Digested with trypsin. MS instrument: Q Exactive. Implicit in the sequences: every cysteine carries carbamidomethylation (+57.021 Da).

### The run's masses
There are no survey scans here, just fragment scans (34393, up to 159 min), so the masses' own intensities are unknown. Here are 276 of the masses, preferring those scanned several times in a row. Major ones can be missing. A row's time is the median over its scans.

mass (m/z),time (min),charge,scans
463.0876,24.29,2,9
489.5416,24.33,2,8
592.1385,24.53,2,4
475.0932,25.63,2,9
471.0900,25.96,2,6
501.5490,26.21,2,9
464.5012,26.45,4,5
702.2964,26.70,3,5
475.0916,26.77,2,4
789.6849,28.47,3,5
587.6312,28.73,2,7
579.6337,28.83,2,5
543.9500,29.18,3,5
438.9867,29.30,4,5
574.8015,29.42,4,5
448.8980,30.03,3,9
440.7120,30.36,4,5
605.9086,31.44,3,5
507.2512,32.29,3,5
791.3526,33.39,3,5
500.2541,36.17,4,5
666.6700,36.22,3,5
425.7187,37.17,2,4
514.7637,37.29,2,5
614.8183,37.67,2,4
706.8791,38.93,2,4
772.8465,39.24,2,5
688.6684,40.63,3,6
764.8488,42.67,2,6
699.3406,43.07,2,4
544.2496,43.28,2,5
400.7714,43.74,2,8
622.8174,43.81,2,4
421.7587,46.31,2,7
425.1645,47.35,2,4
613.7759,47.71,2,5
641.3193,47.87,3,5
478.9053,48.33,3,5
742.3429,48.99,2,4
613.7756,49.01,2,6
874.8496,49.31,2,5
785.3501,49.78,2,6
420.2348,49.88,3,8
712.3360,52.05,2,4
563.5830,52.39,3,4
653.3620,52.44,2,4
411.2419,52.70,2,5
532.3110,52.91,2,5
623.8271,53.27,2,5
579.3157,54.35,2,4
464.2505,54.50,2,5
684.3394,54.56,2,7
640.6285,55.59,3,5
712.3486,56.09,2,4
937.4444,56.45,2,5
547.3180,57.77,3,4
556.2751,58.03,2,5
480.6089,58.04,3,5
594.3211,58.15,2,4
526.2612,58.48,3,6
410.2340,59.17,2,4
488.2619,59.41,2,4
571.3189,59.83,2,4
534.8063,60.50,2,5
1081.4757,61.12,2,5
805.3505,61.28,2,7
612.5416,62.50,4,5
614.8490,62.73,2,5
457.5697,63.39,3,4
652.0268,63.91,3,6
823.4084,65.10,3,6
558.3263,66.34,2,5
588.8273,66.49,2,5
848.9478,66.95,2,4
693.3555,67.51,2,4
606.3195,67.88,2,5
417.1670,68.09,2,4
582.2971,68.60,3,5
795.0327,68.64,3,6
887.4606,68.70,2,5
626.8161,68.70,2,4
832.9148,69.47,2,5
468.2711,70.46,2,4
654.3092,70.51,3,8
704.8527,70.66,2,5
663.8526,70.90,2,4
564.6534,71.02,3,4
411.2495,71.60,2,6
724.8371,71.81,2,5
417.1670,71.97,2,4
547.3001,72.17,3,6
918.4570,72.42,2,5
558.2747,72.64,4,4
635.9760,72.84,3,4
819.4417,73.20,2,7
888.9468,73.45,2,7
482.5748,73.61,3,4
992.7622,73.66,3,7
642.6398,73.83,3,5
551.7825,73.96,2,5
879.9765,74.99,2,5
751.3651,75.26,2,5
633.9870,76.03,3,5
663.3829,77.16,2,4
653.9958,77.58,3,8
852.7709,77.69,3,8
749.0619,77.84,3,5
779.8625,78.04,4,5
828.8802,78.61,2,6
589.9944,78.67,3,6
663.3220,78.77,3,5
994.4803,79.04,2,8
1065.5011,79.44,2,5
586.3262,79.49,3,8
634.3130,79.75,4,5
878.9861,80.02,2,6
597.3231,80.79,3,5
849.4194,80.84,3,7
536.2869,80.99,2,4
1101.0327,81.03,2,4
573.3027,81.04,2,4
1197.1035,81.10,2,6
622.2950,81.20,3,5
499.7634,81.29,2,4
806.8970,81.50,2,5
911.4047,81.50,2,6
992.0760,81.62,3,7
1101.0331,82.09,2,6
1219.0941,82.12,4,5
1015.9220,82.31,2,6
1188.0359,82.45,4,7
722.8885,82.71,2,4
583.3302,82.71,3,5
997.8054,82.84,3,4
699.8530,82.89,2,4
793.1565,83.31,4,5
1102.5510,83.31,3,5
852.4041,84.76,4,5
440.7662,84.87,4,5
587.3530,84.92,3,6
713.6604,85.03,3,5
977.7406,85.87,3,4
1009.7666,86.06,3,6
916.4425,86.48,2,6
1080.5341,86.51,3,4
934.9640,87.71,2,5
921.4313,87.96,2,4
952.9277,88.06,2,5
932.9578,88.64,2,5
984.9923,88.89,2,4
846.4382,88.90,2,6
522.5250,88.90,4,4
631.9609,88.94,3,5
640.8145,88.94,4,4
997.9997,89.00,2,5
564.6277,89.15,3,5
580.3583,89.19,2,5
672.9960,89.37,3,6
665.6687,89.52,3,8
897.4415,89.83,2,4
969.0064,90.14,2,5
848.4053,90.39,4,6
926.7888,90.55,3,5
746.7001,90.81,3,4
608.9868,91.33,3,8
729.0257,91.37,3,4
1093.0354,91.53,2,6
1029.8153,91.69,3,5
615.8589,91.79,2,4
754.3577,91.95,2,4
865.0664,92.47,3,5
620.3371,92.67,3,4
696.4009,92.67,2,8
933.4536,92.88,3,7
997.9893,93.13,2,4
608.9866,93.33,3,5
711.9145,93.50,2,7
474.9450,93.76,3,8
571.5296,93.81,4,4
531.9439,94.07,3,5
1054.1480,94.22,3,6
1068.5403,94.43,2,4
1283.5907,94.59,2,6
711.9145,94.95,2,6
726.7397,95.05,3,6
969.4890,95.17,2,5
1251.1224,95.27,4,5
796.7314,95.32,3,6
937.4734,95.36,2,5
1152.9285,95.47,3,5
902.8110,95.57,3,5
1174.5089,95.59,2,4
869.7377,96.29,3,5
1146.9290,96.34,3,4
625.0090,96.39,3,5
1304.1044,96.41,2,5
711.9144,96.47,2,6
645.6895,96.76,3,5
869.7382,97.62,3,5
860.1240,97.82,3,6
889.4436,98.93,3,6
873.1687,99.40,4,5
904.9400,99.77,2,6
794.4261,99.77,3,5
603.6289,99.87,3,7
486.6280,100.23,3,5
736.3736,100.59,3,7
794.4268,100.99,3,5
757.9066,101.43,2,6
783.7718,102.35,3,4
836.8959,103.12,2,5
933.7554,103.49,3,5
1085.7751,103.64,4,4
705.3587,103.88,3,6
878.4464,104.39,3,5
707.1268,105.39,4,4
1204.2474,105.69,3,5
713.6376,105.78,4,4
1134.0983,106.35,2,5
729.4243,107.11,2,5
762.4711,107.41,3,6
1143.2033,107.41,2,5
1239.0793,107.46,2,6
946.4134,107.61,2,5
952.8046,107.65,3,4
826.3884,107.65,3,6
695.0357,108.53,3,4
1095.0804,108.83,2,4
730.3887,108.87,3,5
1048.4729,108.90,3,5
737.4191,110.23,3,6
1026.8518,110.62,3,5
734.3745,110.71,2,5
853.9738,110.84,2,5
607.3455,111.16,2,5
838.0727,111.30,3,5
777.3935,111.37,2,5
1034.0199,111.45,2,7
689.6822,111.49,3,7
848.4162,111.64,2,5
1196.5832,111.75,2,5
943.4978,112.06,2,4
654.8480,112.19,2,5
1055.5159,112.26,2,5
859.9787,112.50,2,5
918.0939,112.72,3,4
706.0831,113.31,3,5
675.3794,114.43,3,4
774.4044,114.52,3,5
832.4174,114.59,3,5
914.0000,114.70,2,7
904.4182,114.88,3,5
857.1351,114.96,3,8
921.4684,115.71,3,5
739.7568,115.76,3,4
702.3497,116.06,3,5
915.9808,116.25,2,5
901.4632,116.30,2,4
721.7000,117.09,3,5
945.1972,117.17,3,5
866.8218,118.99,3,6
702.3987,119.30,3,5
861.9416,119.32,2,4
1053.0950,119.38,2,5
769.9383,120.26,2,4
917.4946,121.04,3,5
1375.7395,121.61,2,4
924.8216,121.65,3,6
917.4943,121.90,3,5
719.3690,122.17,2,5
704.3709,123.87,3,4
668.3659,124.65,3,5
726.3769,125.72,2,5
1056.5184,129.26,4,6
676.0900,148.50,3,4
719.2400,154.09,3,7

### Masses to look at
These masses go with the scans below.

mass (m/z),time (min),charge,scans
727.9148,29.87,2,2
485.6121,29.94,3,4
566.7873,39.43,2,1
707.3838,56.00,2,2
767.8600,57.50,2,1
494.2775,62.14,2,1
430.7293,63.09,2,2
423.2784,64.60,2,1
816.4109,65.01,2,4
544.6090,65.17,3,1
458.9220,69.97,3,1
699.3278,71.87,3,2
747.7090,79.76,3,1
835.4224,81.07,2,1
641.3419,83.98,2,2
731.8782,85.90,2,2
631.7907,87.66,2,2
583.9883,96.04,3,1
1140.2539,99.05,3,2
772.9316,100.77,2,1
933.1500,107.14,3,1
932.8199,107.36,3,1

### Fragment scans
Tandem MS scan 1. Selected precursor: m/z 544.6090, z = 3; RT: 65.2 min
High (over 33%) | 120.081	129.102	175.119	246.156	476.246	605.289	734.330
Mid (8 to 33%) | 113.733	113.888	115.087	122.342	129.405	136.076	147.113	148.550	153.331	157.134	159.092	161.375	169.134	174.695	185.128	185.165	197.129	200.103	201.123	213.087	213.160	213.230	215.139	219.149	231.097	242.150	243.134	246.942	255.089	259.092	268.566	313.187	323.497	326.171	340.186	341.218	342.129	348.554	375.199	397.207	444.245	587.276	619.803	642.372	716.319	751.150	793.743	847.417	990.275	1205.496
Labelled peaks:
175.119 → y1+
246.156 → y2+
375.199 → y3+
476.246 → y4+
605.289 → y5+
734.330 → y6+
847.417 → y7+
185.128 → b2+
313.187 → b3+
587.276 → y5-H2O+
716.319 → y6-H2O+
157.134 → a2+
Matches:
* IAQLETELEETEAR	99%

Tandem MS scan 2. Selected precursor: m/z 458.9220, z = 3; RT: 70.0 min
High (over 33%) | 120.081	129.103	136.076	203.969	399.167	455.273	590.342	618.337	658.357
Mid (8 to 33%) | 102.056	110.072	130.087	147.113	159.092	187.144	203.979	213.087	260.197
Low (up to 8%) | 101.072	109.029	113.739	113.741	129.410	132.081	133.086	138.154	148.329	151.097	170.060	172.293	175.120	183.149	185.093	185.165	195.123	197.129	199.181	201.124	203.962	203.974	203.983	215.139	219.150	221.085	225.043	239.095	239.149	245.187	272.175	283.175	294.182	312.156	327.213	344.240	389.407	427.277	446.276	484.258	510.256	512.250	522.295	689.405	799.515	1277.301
Labelled peaks:
147.113 → y1+
260.197 → y2+
446.276 → y3+
658.357 → y5+
327.213 → b3+
455.273 → b4+
618.337 → b5+
129.103 → y1-H2O+
130.087 → y1-NH3+
427.277 → a4+
590.342 → a5+
185.093 → int(PD-CO)
197.129 → int(VP)
213.087 → int(PD)
312.156 → int(VPD)
399.167 → int(PDW)
512.250 → int(PDWI)
101.072 → immonium Q
136.076 → immonium Y
159.092 → immonium W
Matches:
* RIGQYVPDWIK	99%

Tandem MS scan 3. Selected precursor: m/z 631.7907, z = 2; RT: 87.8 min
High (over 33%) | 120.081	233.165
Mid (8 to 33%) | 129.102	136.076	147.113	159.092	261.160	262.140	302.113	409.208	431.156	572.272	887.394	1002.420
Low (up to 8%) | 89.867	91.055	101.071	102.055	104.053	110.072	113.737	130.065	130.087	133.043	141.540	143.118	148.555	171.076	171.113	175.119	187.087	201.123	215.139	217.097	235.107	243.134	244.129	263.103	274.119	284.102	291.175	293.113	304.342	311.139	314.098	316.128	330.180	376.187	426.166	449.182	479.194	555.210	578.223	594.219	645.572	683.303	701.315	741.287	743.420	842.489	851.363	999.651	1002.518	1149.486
Labelled peaks:
147.113 → y1+
262.140 → y2+
409.208 → y3+
572.272 → y4+
701.315 → y5+
887.394 → y6+
1002.420 → y7+
1149.486 → y8+
261.160 → b2+
376.187 → b3+
129.102 → y1-H2O+
130.087 → y1-NH3+
244.129 → y2-H2O+
683.303 → y5-H2O+
233.165 → a2+
235.107 → int(FN[+0.9840]-CO)
263.103 → int(FN[+0.9840])
274.119 → int(N[+0.9840]W-CO)
293.113 → int(EY)
302.113 → int(N[+0.9840]W)
311.139 → int(YF)
316.128 → int(WE)
426.166 → int(YFD)
431.156 → int(N[+0.9840]WE)
449.182 → int(FN[+0.9840]W)
479.194 → int(WEY)
555.210 → int(EYFD)
578.223 → int(FN[+0.9840]WE)
594.219 → int(N[+0.9840]WEY)
102.055 → immonium E
120.081 → immonium F
136.076 → immonium Y
159.092 → immonium W
Matches:
* LFN[+0.9840]WEYFDK	99%

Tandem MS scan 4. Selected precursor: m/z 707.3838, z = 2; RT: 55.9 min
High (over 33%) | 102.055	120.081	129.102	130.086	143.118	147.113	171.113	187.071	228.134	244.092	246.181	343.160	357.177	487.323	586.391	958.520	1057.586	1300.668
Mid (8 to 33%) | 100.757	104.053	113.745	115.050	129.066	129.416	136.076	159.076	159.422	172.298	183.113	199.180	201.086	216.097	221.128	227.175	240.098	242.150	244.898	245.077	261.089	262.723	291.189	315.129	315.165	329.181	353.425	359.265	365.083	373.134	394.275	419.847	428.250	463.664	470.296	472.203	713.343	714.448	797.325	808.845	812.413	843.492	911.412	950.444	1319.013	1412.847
Labelled peaks:
147.113 → y1+
246.181 → y2+
359.265 → y3+
487.323 → y4+
586.391 → y5+
714.448 → y6+
843.492 → y7+
958.520 → y8+
1057.586 → y9+
1300.668 → y12+
171.113 → b2+
228.134 → b3+
357.177 → b4+
129.102 → y1-H2O+
130.086 → y1-NH3+
470.296 → y4-NH3+
143.118 → a2+
329.181 → a4+
115.050 → int(GG)
159.076 → int(GE-CO)
187.071 → int(GE)
242.150 → int(QL)
244.092 → int(GGE)
245.077 → int(DE)
343.160 → int(GGEV)
373.134 → int(DEQ)
472.203 → int(VDEQ)
102.055 → immonium E
Matches:
* IGGEVDEQVQLVK	75%

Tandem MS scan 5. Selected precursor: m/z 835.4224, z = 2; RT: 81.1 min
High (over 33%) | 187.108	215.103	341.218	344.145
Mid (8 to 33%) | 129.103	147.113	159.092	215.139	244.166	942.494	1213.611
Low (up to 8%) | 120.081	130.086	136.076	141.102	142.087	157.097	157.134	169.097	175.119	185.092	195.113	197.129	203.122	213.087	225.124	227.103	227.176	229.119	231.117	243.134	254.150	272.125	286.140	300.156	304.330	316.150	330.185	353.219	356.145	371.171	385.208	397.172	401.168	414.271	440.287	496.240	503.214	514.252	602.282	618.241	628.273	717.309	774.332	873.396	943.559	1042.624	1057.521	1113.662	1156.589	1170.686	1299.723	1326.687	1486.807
Labelled peaks:
147.113 → y1+
244.166 → y2+
341.218 → y3+
440.287 → y4+
942.494 → y8+
1057.521 → y9+
1156.589 → y10+
1213.611 → y11+
1326.687 → y12+
215.103 → b2+
344.145 → b3+
514.252 → b5+
129.103 → y1-H2O+
130.086 → y1-NH3+
496.240 → b5-H2O+
187.108 → a2+
316.150 → a3+
157.097 → int(GV)
185.092 → int(DP-CO)
195.113 → int(PP)
197.129 → int(VP)
213.087 → int(DP)
215.139 → int(EL-CO)
225.124 → int(EL-H2O)
227.103 → int(PE)
229.119 → int(VE)
243.134 → int(EL)
272.125 → int(GVD)
300.156 → int(ELG)
356.145 → int(PEE)
385.208 → int(LGVD)
503.214 → int(PEEF)
602.282 → int(PEEFV)
120.081 → immonium F
Matches:
* DVELGVDPEEFVPPK	99%

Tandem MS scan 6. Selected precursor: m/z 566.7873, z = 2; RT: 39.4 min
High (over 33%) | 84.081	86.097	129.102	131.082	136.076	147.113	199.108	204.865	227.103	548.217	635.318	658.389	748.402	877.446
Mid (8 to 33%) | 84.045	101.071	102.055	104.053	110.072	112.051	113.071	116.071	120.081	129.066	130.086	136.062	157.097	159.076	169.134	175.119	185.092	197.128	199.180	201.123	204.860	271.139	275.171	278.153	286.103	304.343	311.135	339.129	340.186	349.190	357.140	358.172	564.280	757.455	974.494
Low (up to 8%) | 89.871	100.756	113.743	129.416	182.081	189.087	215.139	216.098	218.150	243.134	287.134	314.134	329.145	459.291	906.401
Labelled peaks:
147.113 → y1+
278.153 → y2+
349.190 → y3+
564.280 → y5+
635.318 → y6+
748.402 → y7+
877.446 → y8+
974.494 → y9+
159.076 → b2+
129.102 → y1-H2O+
130.086 → y1-NH3+
131.082 → a2+
287.134 → int(ASQ)
314.134 → int(SPE)
340.186 → int(PEL)
358.172 → int(ASQA)
84.045 → immonium E-H2O
84.081 → immonium K-NH3
86.097 → immonium L/I
101.071 → immonium Q
102.055 → immonium E
104.053 → immonium M
Matches:
* ASPELASQAMK	99%

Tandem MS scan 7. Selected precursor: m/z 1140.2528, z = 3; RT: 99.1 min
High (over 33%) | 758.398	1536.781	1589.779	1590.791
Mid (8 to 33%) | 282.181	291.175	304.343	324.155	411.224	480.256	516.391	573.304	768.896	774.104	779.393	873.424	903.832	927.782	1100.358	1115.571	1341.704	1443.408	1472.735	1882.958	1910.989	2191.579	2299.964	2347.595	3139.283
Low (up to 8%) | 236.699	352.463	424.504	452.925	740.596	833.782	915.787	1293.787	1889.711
Labelled peaks:
758.398 → y6+
873.424 → y7+
1536.781 → y13+
768.896 → y13++
1341.704 → b12+
1472.735 → b13+
1882.958 → b17+
282.181 → int(PAL)
324.155 → int(EPP)
411.224 → int(PALE)
Matches:
* KLVGDPNLEFVEMPALEPPEVQLDPNLMQR	60%

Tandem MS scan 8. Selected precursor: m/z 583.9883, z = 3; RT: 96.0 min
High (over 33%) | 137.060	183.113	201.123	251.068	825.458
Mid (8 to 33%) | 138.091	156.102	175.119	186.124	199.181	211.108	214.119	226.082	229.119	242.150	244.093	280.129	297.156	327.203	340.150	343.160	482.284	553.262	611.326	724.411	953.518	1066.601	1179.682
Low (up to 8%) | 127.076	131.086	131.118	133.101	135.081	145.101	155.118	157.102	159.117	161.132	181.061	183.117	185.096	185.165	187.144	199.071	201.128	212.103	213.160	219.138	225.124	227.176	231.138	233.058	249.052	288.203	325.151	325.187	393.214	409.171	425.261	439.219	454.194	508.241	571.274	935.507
Labelled peaks:
175.119 → y1+
288.203 → y2+
425.261 → y3+
482.284 → y4+
611.326 → y5+
724.411 → y6+
825.458 → y7+
953.518 → y8+
1066.601 → y9+
1179.682 → y10+
229.119 → b2+
571.274 → b5+
935.507 → y8-H2O+
211.108 → b2-H2O+
340.150 → b3-H2O+
454.194 → b4-H2O+
553.262 → b5-H2O+
201.123 → a2+
185.165 → int(VI-CO)
186.124 → int(NV-CO)
199.181 → int(IL-CO)
213.160 → int(VI)
214.119 → int(NV)
226.082 → int(EN-H2O)
227.176 → int(IL)
242.150 → int(LQ)
244.093 → int(EN)
325.151 → int(VEN-H2O)
327.203 → int(NVI)
343.160 → int(VEN)
Matches:
* EVENVILQTLEGHLR	99%

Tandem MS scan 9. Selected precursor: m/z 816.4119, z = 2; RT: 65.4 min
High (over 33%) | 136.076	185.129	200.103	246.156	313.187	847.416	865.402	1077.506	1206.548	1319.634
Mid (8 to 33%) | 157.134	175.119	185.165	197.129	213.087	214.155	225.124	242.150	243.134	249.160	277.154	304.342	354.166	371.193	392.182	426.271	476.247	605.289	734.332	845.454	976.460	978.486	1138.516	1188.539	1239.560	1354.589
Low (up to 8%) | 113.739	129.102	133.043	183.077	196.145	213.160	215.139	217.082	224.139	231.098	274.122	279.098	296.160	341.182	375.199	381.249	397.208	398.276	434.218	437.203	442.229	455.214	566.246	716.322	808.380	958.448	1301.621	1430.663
The same neutral mass as scan 1, at another charge and at about the same time. Recurring here: that scan's b3+, y1+, y2+, y3+, y4+, y5+, y6+ and y7+.
Labelled peaks:
175.119 → y1+
246.156 → y2+
375.199 → y3+
476.247 → y4+
605.289 → y5+
734.332 → y6+
847.416 → y7+
976.460 → y8+
1077.506 → y9+
1206.548 → y10+
1319.634 → y11+
185.129 → b2+
313.187 → b3+
426.271 → b4+
716.322 → y6-H2O+
958.448 → y8-H2O+
1188.539 → y10-H2O+
1301.621 → y11-H2O+
1430.663 → y12-NH3+
296.160 → b3-NH3+
157.134 → a2+
398.276 → a4+
200.103 → int(AQ)
213.087 → int(ET-H2O)
214.155 → int(QL-CO)
215.139 → int(LE-CO)
225.124 → int(LE-H2O)
231.098 → int(ET)
242.150 → int(QL)
243.134 → int(LE)
371.193 → int(QLE)
442.229 → int(AQLE)
Matches:
* IAQLETELEETEAR	99%
Looks chimeric with: IYDTCIGCTLCVR, charge 2, m/z 815.87; its peaks: b2+ 277.154, b3+ 392.182, y3+ 434.218, y6+ 808.380, y7+ 865.402, y8+ 978.486, y9+ 1138.516, y10+ 1239.560, y11+ 1354.589

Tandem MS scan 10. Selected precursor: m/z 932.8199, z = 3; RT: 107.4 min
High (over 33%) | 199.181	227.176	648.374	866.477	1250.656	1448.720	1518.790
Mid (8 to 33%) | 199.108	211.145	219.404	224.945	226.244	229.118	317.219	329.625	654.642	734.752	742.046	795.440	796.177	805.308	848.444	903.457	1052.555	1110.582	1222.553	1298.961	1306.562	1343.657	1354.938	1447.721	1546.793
Labelled peaks:
317.219 → y3+
648.374 → y6+
795.440 → y7+
866.477 → y8+
1052.555 → y9+
1250.656 → y11+
227.176 → b2+
903.457 → b7+
1447.721 → b12+
1546.793 → b13+
199.181 → a2+
1518.790 → a13+
199.108 → int(PT)
211.145 → int(PL)
229.118 → int(LD)
1448.720 → b12+ 13C
Matches:
* ILDEEFRPLGYNVPTWAFPSFGLK	90%

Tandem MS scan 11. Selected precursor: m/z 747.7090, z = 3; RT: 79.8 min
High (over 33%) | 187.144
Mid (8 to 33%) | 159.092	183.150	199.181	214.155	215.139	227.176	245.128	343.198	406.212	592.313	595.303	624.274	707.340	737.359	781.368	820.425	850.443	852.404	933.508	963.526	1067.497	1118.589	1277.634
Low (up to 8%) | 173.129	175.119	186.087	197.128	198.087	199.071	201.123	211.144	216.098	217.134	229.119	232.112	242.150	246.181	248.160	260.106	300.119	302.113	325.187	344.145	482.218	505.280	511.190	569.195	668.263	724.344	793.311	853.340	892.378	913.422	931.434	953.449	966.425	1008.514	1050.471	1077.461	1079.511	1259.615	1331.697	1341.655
Labelled peaks:
246.181 → y2+
406.212 → y3+
505.280 → y4+
592.313 → y5+
707.340 → y6+
820.425 → y7+
933.508 → y8+
1118.589 → y10+
1331.697 → y12+
215.139 → b2+
343.198 → b3+
197.128 → b2-H2O+
325.187 → b3-H2O+
187.144 → a2+
186.087 → int(GQ)
199.181 → int(IL-CO)
201.123 → int(ID-CO)
214.155 → int(LQ-CO)
227.176 → int(IL)
229.119 → int(ID)
232.112 → int(VC-CO)
242.150 → int(LQ)
260.106 → int(VC)
344.145 → int(IDD)
Matches:
* TLQIDDSHNVGQILDSVCVK	99%

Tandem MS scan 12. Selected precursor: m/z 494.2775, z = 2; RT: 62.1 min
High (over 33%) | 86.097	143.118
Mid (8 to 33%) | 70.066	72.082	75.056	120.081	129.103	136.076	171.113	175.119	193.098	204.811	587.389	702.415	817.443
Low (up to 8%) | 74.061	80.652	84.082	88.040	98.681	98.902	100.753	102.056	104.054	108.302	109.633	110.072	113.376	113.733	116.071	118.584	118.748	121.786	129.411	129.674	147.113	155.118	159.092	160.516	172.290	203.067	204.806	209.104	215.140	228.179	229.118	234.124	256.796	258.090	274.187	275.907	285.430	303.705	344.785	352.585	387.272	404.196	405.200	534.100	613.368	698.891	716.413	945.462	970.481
Labelled peaks:
175.119 → y1+
274.187 → y2+
387.272 → y3+
587.389 → y5+
702.415 → y6+
817.443 → y7+
171.113 → b2+
143.118 → a2+
203.067 → int(DS)
229.118 → int(ID)
72.082 → immonium V
86.097 → immonium L/I
88.040 → immonium D
Matches:
* GIDDSLLVR	99%

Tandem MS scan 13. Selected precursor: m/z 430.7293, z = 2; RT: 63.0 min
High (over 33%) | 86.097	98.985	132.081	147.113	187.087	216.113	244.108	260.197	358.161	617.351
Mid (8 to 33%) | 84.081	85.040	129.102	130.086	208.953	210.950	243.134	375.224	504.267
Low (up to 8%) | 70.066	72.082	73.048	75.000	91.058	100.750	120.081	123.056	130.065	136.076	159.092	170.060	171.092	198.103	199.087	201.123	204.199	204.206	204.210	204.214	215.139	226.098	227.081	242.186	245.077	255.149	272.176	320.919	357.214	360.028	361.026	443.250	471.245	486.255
Labelled peaks:
147.113 → y1+
260.197 → y2+
375.224 → y3+
504.267 → y4+
617.351 → y5+
244.108 → b2+
129.102 → y1-H2O+
130.086 → y1-NH3+
242.186 → y2-H2O+
357.214 → y3-H2O+
486.255 → y4-H2O+
226.098 → b2-H2O+
216.113 → a2+
215.139 → int(IE-CO)
243.134 → int(IE)
245.077 → int(ED)
358.161 → int(IED)
471.245 → int(IEDI)
84.081 → immonium K-NH3
86.097 → immonium L/I
159.092 → immonium W
Matches:
* GWIEDIK	90%

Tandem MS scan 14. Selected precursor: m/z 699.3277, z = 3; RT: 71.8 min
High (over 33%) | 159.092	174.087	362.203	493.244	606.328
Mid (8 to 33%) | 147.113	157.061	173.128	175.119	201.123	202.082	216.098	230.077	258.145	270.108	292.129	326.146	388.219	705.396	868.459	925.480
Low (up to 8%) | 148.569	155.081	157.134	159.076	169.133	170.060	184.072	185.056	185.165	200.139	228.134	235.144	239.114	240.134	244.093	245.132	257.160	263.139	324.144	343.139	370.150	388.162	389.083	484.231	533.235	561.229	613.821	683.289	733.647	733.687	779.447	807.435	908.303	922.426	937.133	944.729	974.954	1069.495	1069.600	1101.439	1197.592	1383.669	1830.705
Labelled peaks:
147.113 → y1+
362.203 → y3+
493.244 → y4+
606.328 → y5+
705.396 → y6+
868.459 → y7+
925.480 → y8+
1197.592 → y11+
1383.669 → y12+
202.082 → b2+
388.162 → b3+
257.160 → y2-H2O+
258.145 → y2-NH3+
184.072 → b2-H2O+
185.056 → b2-NH3+
370.150 → b3-H2O+
174.087 → a2+
159.076 → int(TG)
216.098 → int(NT)
235.144 → int(YV-CO)
239.114 → int(TH)
245.132 → int(LM)
263.139 → int(YV)
324.144 → int(HW)
326.146 → int(STH)
159.092 → immonium W
Matches:
* NSWSTHWGNTGYVLMSQK	99%

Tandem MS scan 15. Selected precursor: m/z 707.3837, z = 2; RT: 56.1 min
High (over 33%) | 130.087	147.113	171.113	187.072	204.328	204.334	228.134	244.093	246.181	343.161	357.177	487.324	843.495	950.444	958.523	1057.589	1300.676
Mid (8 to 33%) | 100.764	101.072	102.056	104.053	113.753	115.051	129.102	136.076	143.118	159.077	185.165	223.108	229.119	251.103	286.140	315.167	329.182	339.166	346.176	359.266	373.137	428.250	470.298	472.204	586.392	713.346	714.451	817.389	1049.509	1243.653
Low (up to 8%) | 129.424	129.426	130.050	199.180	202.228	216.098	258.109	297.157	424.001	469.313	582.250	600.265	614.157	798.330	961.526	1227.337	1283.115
Labelled peaks:
147.113 → y1+
246.181 → y2+
359.266 → y3+
487.324 → y4+
586.392 → y5+
714.451 → y6+
843.495 → y7+
958.523 → y8+
1057.589 → y9+
1243.653 → y11+
1300.676 → y12+
171.113 → b2+
228.134 → b3+
357.177 → b4+
129.102 → y1-H2O+
130.087 → y1-NH3+
469.313 → y4-H2O+
470.298 → y4-NH3+
339.166 → b4-H2O+
143.118 → a2+
329.182 → a4+
115.051 → int(GG)
159.077 → int(GE-CO)
187.072 → int(GE)
229.119 → int(EV)
244.093 → int(GGE)
258.109 → int(EQ)
286.140 → int(GEV)
343.161 → int(GGEV)
373.137 → int(DEQ)
472.204 → int(VDEQ)
101.072 → immonium Q
102.056 → immonium E
Matches:
* IGGEVDEQVQLVK	75%

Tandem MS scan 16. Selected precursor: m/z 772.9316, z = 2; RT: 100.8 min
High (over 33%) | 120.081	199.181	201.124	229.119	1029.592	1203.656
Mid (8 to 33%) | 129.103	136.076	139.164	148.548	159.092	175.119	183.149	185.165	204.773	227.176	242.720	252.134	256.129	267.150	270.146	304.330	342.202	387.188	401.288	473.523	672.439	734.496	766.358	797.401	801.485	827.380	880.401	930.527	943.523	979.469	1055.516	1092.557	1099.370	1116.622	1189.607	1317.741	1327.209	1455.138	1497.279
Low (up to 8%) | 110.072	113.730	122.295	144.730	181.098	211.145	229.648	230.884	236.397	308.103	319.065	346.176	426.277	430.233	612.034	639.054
Labelled peaks:
175.119 → y1+
401.288 → y3+
672.439 → y6+
801.485 → y7+
930.527 → y8+
1029.592 → y9+
1116.622 → y10+
1203.656 → y11+
229.119 → b2+
342.202 → b3+
201.124 → a2+
Matches:
* DLISSVEETGLILR	99%
Looks chimeric with: LLEPLVNMTDMLR, charge 2, m/z 772.91; its peaks: b2+ 227.176, y6+ 766.358, y7+ 880.401, y8+ 979.469, y9+ 1092.557, y10+ 1189.607

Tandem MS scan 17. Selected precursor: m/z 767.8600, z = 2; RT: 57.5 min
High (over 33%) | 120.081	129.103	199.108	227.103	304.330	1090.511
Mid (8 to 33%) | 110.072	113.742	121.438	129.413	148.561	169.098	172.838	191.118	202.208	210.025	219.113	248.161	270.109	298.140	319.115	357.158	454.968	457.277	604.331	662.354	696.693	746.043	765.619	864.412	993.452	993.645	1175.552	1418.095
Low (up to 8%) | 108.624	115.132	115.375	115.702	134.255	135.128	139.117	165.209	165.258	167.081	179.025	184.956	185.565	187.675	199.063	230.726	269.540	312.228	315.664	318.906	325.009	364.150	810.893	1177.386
Labelled peaks:
248.161 → y2+
604.331 → y5+
864.412 → y7+
993.452 → y8+
1090.511 → y9+
219.113 → b2+
129.103 → y1-H2O+
191.118 → a2+
298.140 → int(APE)
120.081 → immonium F
Matches:
* FAPEPEMEDIQTK	99%

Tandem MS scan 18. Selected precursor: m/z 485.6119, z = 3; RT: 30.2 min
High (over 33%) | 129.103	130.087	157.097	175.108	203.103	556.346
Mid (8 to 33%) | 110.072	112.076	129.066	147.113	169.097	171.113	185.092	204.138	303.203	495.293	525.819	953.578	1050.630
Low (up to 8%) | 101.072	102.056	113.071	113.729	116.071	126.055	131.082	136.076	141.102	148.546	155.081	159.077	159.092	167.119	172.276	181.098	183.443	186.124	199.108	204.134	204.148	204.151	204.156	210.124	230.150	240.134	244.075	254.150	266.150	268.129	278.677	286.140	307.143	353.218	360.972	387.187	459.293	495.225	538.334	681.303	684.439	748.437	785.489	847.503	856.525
Labelled peaks:
147.113 → y1+
204.134 → y2+
303.203 → y3+
459.293 → y5+
230.150 → y5++
556.346 → y6+
278.677 → y6++
684.439 → y7+
785.489 → y8+
856.525 → y9+
953.578 → y10+
1050.630 → y11+
525.819 → y11++
203.103 → b2+
129.103 → y1-H2O+
130.087 → y1-NH3+
186.124 → y2-H2O+
185.092 → b2-H2O+
286.140 → b3-H2O+
387.187 → b4-H2O+
175.108 → a2+
141.102 → int(PA-CO)
155.081 → int(PG)
157.097 → int(GV)
169.097 → int(PA)
171.113 → int(TP-CO)
181.098 → int(TP-H2O)
199.108 → int(TP)
254.150 → int(PGV)
266.150 → int(PPA)
353.218 → int(PGVV)
495.293 → int(PPATK)
Matches:
* TTTTPPATKPGVVGK	99%

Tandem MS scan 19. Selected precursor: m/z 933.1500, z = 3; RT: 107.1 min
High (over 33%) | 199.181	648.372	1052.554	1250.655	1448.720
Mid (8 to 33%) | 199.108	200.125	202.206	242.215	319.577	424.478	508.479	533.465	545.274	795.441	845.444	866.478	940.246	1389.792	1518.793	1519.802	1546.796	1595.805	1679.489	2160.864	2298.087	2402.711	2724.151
Labelled peaks:
648.372 → y6+
795.441 → y7+
866.478 → y8+
1052.554 → y9+
1250.655 → y11+
1546.796 → b13+
199.181 → a2+
1518.793 → a13+
199.108 → int(PT)
545.274 → int(PLGYN)
1519.802 → a13+ 13C
Matches:
* ILDEEFRPLGYNVPTWAFPSFGLK picked at isotope +1	40%
* ILDEEFRPLGYN[+0.9840]VPTWAFPSFGLK	20%
The extra dalton could be deamidation or an isotope peak.

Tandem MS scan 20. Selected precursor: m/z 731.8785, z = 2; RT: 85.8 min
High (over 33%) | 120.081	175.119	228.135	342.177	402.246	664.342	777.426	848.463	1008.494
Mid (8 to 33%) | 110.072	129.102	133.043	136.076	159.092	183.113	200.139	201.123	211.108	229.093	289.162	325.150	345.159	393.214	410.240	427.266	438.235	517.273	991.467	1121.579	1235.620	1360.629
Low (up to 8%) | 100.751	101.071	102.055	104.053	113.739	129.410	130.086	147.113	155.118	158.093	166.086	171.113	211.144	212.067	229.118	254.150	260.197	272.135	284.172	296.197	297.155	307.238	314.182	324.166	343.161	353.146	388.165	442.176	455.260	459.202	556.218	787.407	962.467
Labelled peaks:
175.119 → y1+
289.162 → y2+
402.246 → y3+
517.273 → y4+
664.342 → y5+
777.426 → y6+
848.463 → y7+
1008.494 → y8+
1121.579 → y9+
1235.620 → y10+
228.135 → b2+
342.177 → b3+
455.260 → b4+
158.093 → y1-NH3+
272.135 → y2-NH3+
991.467 → y8-NH3+
211.108 → b2-NH3+
324.166 → b3-H2O+
325.150 → b3-NH3+
438.235 → b4-NH3+
200.139 → a2+
314.182 → a3+
427.266 → a4+
201.123 → int(DI-CO)
229.093 → int(NN)
229.118 → int(DI)
343.161 → int(DIN)
345.159 → int(LCA)
388.165 → int(NLC)
459.202 → int(NLCA)
120.081 → immonium F
133.043 → immonium C(cam)
Matches:
* LNNLCAIFDINR	99%

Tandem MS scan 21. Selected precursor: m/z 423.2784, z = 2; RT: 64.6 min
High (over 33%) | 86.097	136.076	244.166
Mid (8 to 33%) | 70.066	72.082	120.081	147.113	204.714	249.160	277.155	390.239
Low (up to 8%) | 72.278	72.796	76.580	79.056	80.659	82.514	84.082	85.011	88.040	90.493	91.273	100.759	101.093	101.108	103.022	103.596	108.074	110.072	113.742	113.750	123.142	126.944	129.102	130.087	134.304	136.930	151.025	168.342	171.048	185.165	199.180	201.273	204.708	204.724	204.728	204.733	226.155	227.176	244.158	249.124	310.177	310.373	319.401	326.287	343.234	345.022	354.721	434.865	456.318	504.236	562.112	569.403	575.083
Labelled peaks:
147.113 → y1+
244.166 → y2+
343.234 → y3+
456.318 → y4+
569.403 → y5+
277.155 → b2+
390.239 → b3+
129.102 → y1-H2O+
130.087 → y1-NH3+
226.155 → y2-H2O+
249.160 → a2+
199.180 → int(IL-CO)
227.176 → int(IL)
70.066 → immonium P
72.082 → immonium V
84.082 → immonium K-NH3
86.097 → immonium L/I
101.108 → immonium K
136.076 → immonium Y
Matches:
* LYILVPK	95%

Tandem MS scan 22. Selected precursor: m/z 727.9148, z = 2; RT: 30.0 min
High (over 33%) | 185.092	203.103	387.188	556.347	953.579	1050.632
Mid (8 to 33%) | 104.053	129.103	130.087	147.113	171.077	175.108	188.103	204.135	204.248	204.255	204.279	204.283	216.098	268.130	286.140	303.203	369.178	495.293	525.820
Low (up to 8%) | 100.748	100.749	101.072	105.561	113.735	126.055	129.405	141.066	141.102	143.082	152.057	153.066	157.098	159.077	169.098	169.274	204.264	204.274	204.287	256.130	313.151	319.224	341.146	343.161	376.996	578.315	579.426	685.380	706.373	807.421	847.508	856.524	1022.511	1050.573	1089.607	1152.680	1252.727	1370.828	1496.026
Same neutral mass as scan 18, at another charge and at about the same time. The peaks in common include scan 18's y1+, y2+, y3+, y6+, y9+, y10+, y11+ and y11++.
Labelled peaks:
147.113 → y1+
204.135 → y2+
303.203 → y3+
556.347 → y6+
856.524 → y9+
953.579 → y10+
1050.632 → y11+
525.820 → y11++
1252.727 → y13+
203.103 → b2+
129.103 → y1-H2O+
130.087 → y1-NH3+
185.092 → b2-H2O+
286.140 → b3-H2O+
387.188 → b4-H2O+
175.108 → a2+
141.102 → int(PA-CO)
157.098 → int(GV)
169.098 → int(PA)
495.293 → int(PPATK)
Matches:
* TTTTPPATKPGVVGK	99%

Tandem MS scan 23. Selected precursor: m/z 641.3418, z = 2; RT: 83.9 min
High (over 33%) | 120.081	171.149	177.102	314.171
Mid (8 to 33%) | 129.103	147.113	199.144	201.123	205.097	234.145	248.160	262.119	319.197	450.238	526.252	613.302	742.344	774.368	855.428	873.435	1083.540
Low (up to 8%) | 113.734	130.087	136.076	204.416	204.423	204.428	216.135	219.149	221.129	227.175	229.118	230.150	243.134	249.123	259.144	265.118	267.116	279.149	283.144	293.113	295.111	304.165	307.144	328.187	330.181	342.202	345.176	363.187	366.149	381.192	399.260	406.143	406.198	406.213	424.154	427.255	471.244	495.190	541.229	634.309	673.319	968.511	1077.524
Labelled peaks:
147.113 → y1+
248.160 → y2+
319.197 → y3+
450.238 → y4+
613.302 → y5+
742.344 → y6+
855.428 → y7+
968.511 → y8+
1083.540 → y9+
199.144 → b2+
314.171 → b3+
427.255 → b4+
129.103 → y1-H2O+
130.087 → y1-NH3+
230.150 → y2-H2O+
171.149 → a2+
399.260 → a4+
201.123 → int(DL-CO)
227.175 → int(LI)
229.118 → int(DL)
243.134 → int(IE)
265.118 → int(EY-CO)
267.116 → int(YM-CO)
293.113 → int(EY)
295.111 → int(YM)
328.187 → int(VDL)
342.202 → int(DLI)
366.149 → int(YMA)
406.143 → int(EYM-H2O)
406.198 → int(IEY)
424.154 → int(EYM)
471.244 → int(DLIE)
495.190 → int(EYMA)
136.076 → immonium Y
Matches:
* VVDLIEYMATK	99%

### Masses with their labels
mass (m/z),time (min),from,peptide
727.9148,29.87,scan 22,TTTTPPATKPGVVGK
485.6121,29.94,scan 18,TTTTPPATKPGVVGK
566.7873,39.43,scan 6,ASPELASQAMK
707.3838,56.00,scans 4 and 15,IGGEVDEQVQLVK (uncertain)
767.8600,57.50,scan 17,FAPEPEMEDIQTK
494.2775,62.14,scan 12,GIDDSLLVR
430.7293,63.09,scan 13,GWIEDIK
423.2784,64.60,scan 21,LYILVPK
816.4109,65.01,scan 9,IAQLETELEETEAR
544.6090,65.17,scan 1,IAQLETELEETEAR
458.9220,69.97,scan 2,RIGQYVPDWIK
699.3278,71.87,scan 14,NSWSTHWGNTGYVLMSQK
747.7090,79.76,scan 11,TLQIDDSHNVGQILDSVCVK
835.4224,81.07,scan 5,DVELGVDPEEFVPPK
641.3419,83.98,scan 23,VVDLIEYMATK
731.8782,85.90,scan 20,LNNLCAIFDINR
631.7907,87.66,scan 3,LFN[+0.9840]WEYFDK
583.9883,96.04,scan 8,EVENVILQTLEGHLR
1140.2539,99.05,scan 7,KLVGDPNLEFVEMPALEPPEVQLDPNLMQR (uncertain)
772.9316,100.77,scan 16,DLISSVEETGLILR
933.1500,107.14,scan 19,ILDEEFRPLGYNVPTWAFPSFGLK picked at isotope +1 (only a guess)
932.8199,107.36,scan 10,ILDEEFRPLGYNVPTWAFPSFGLK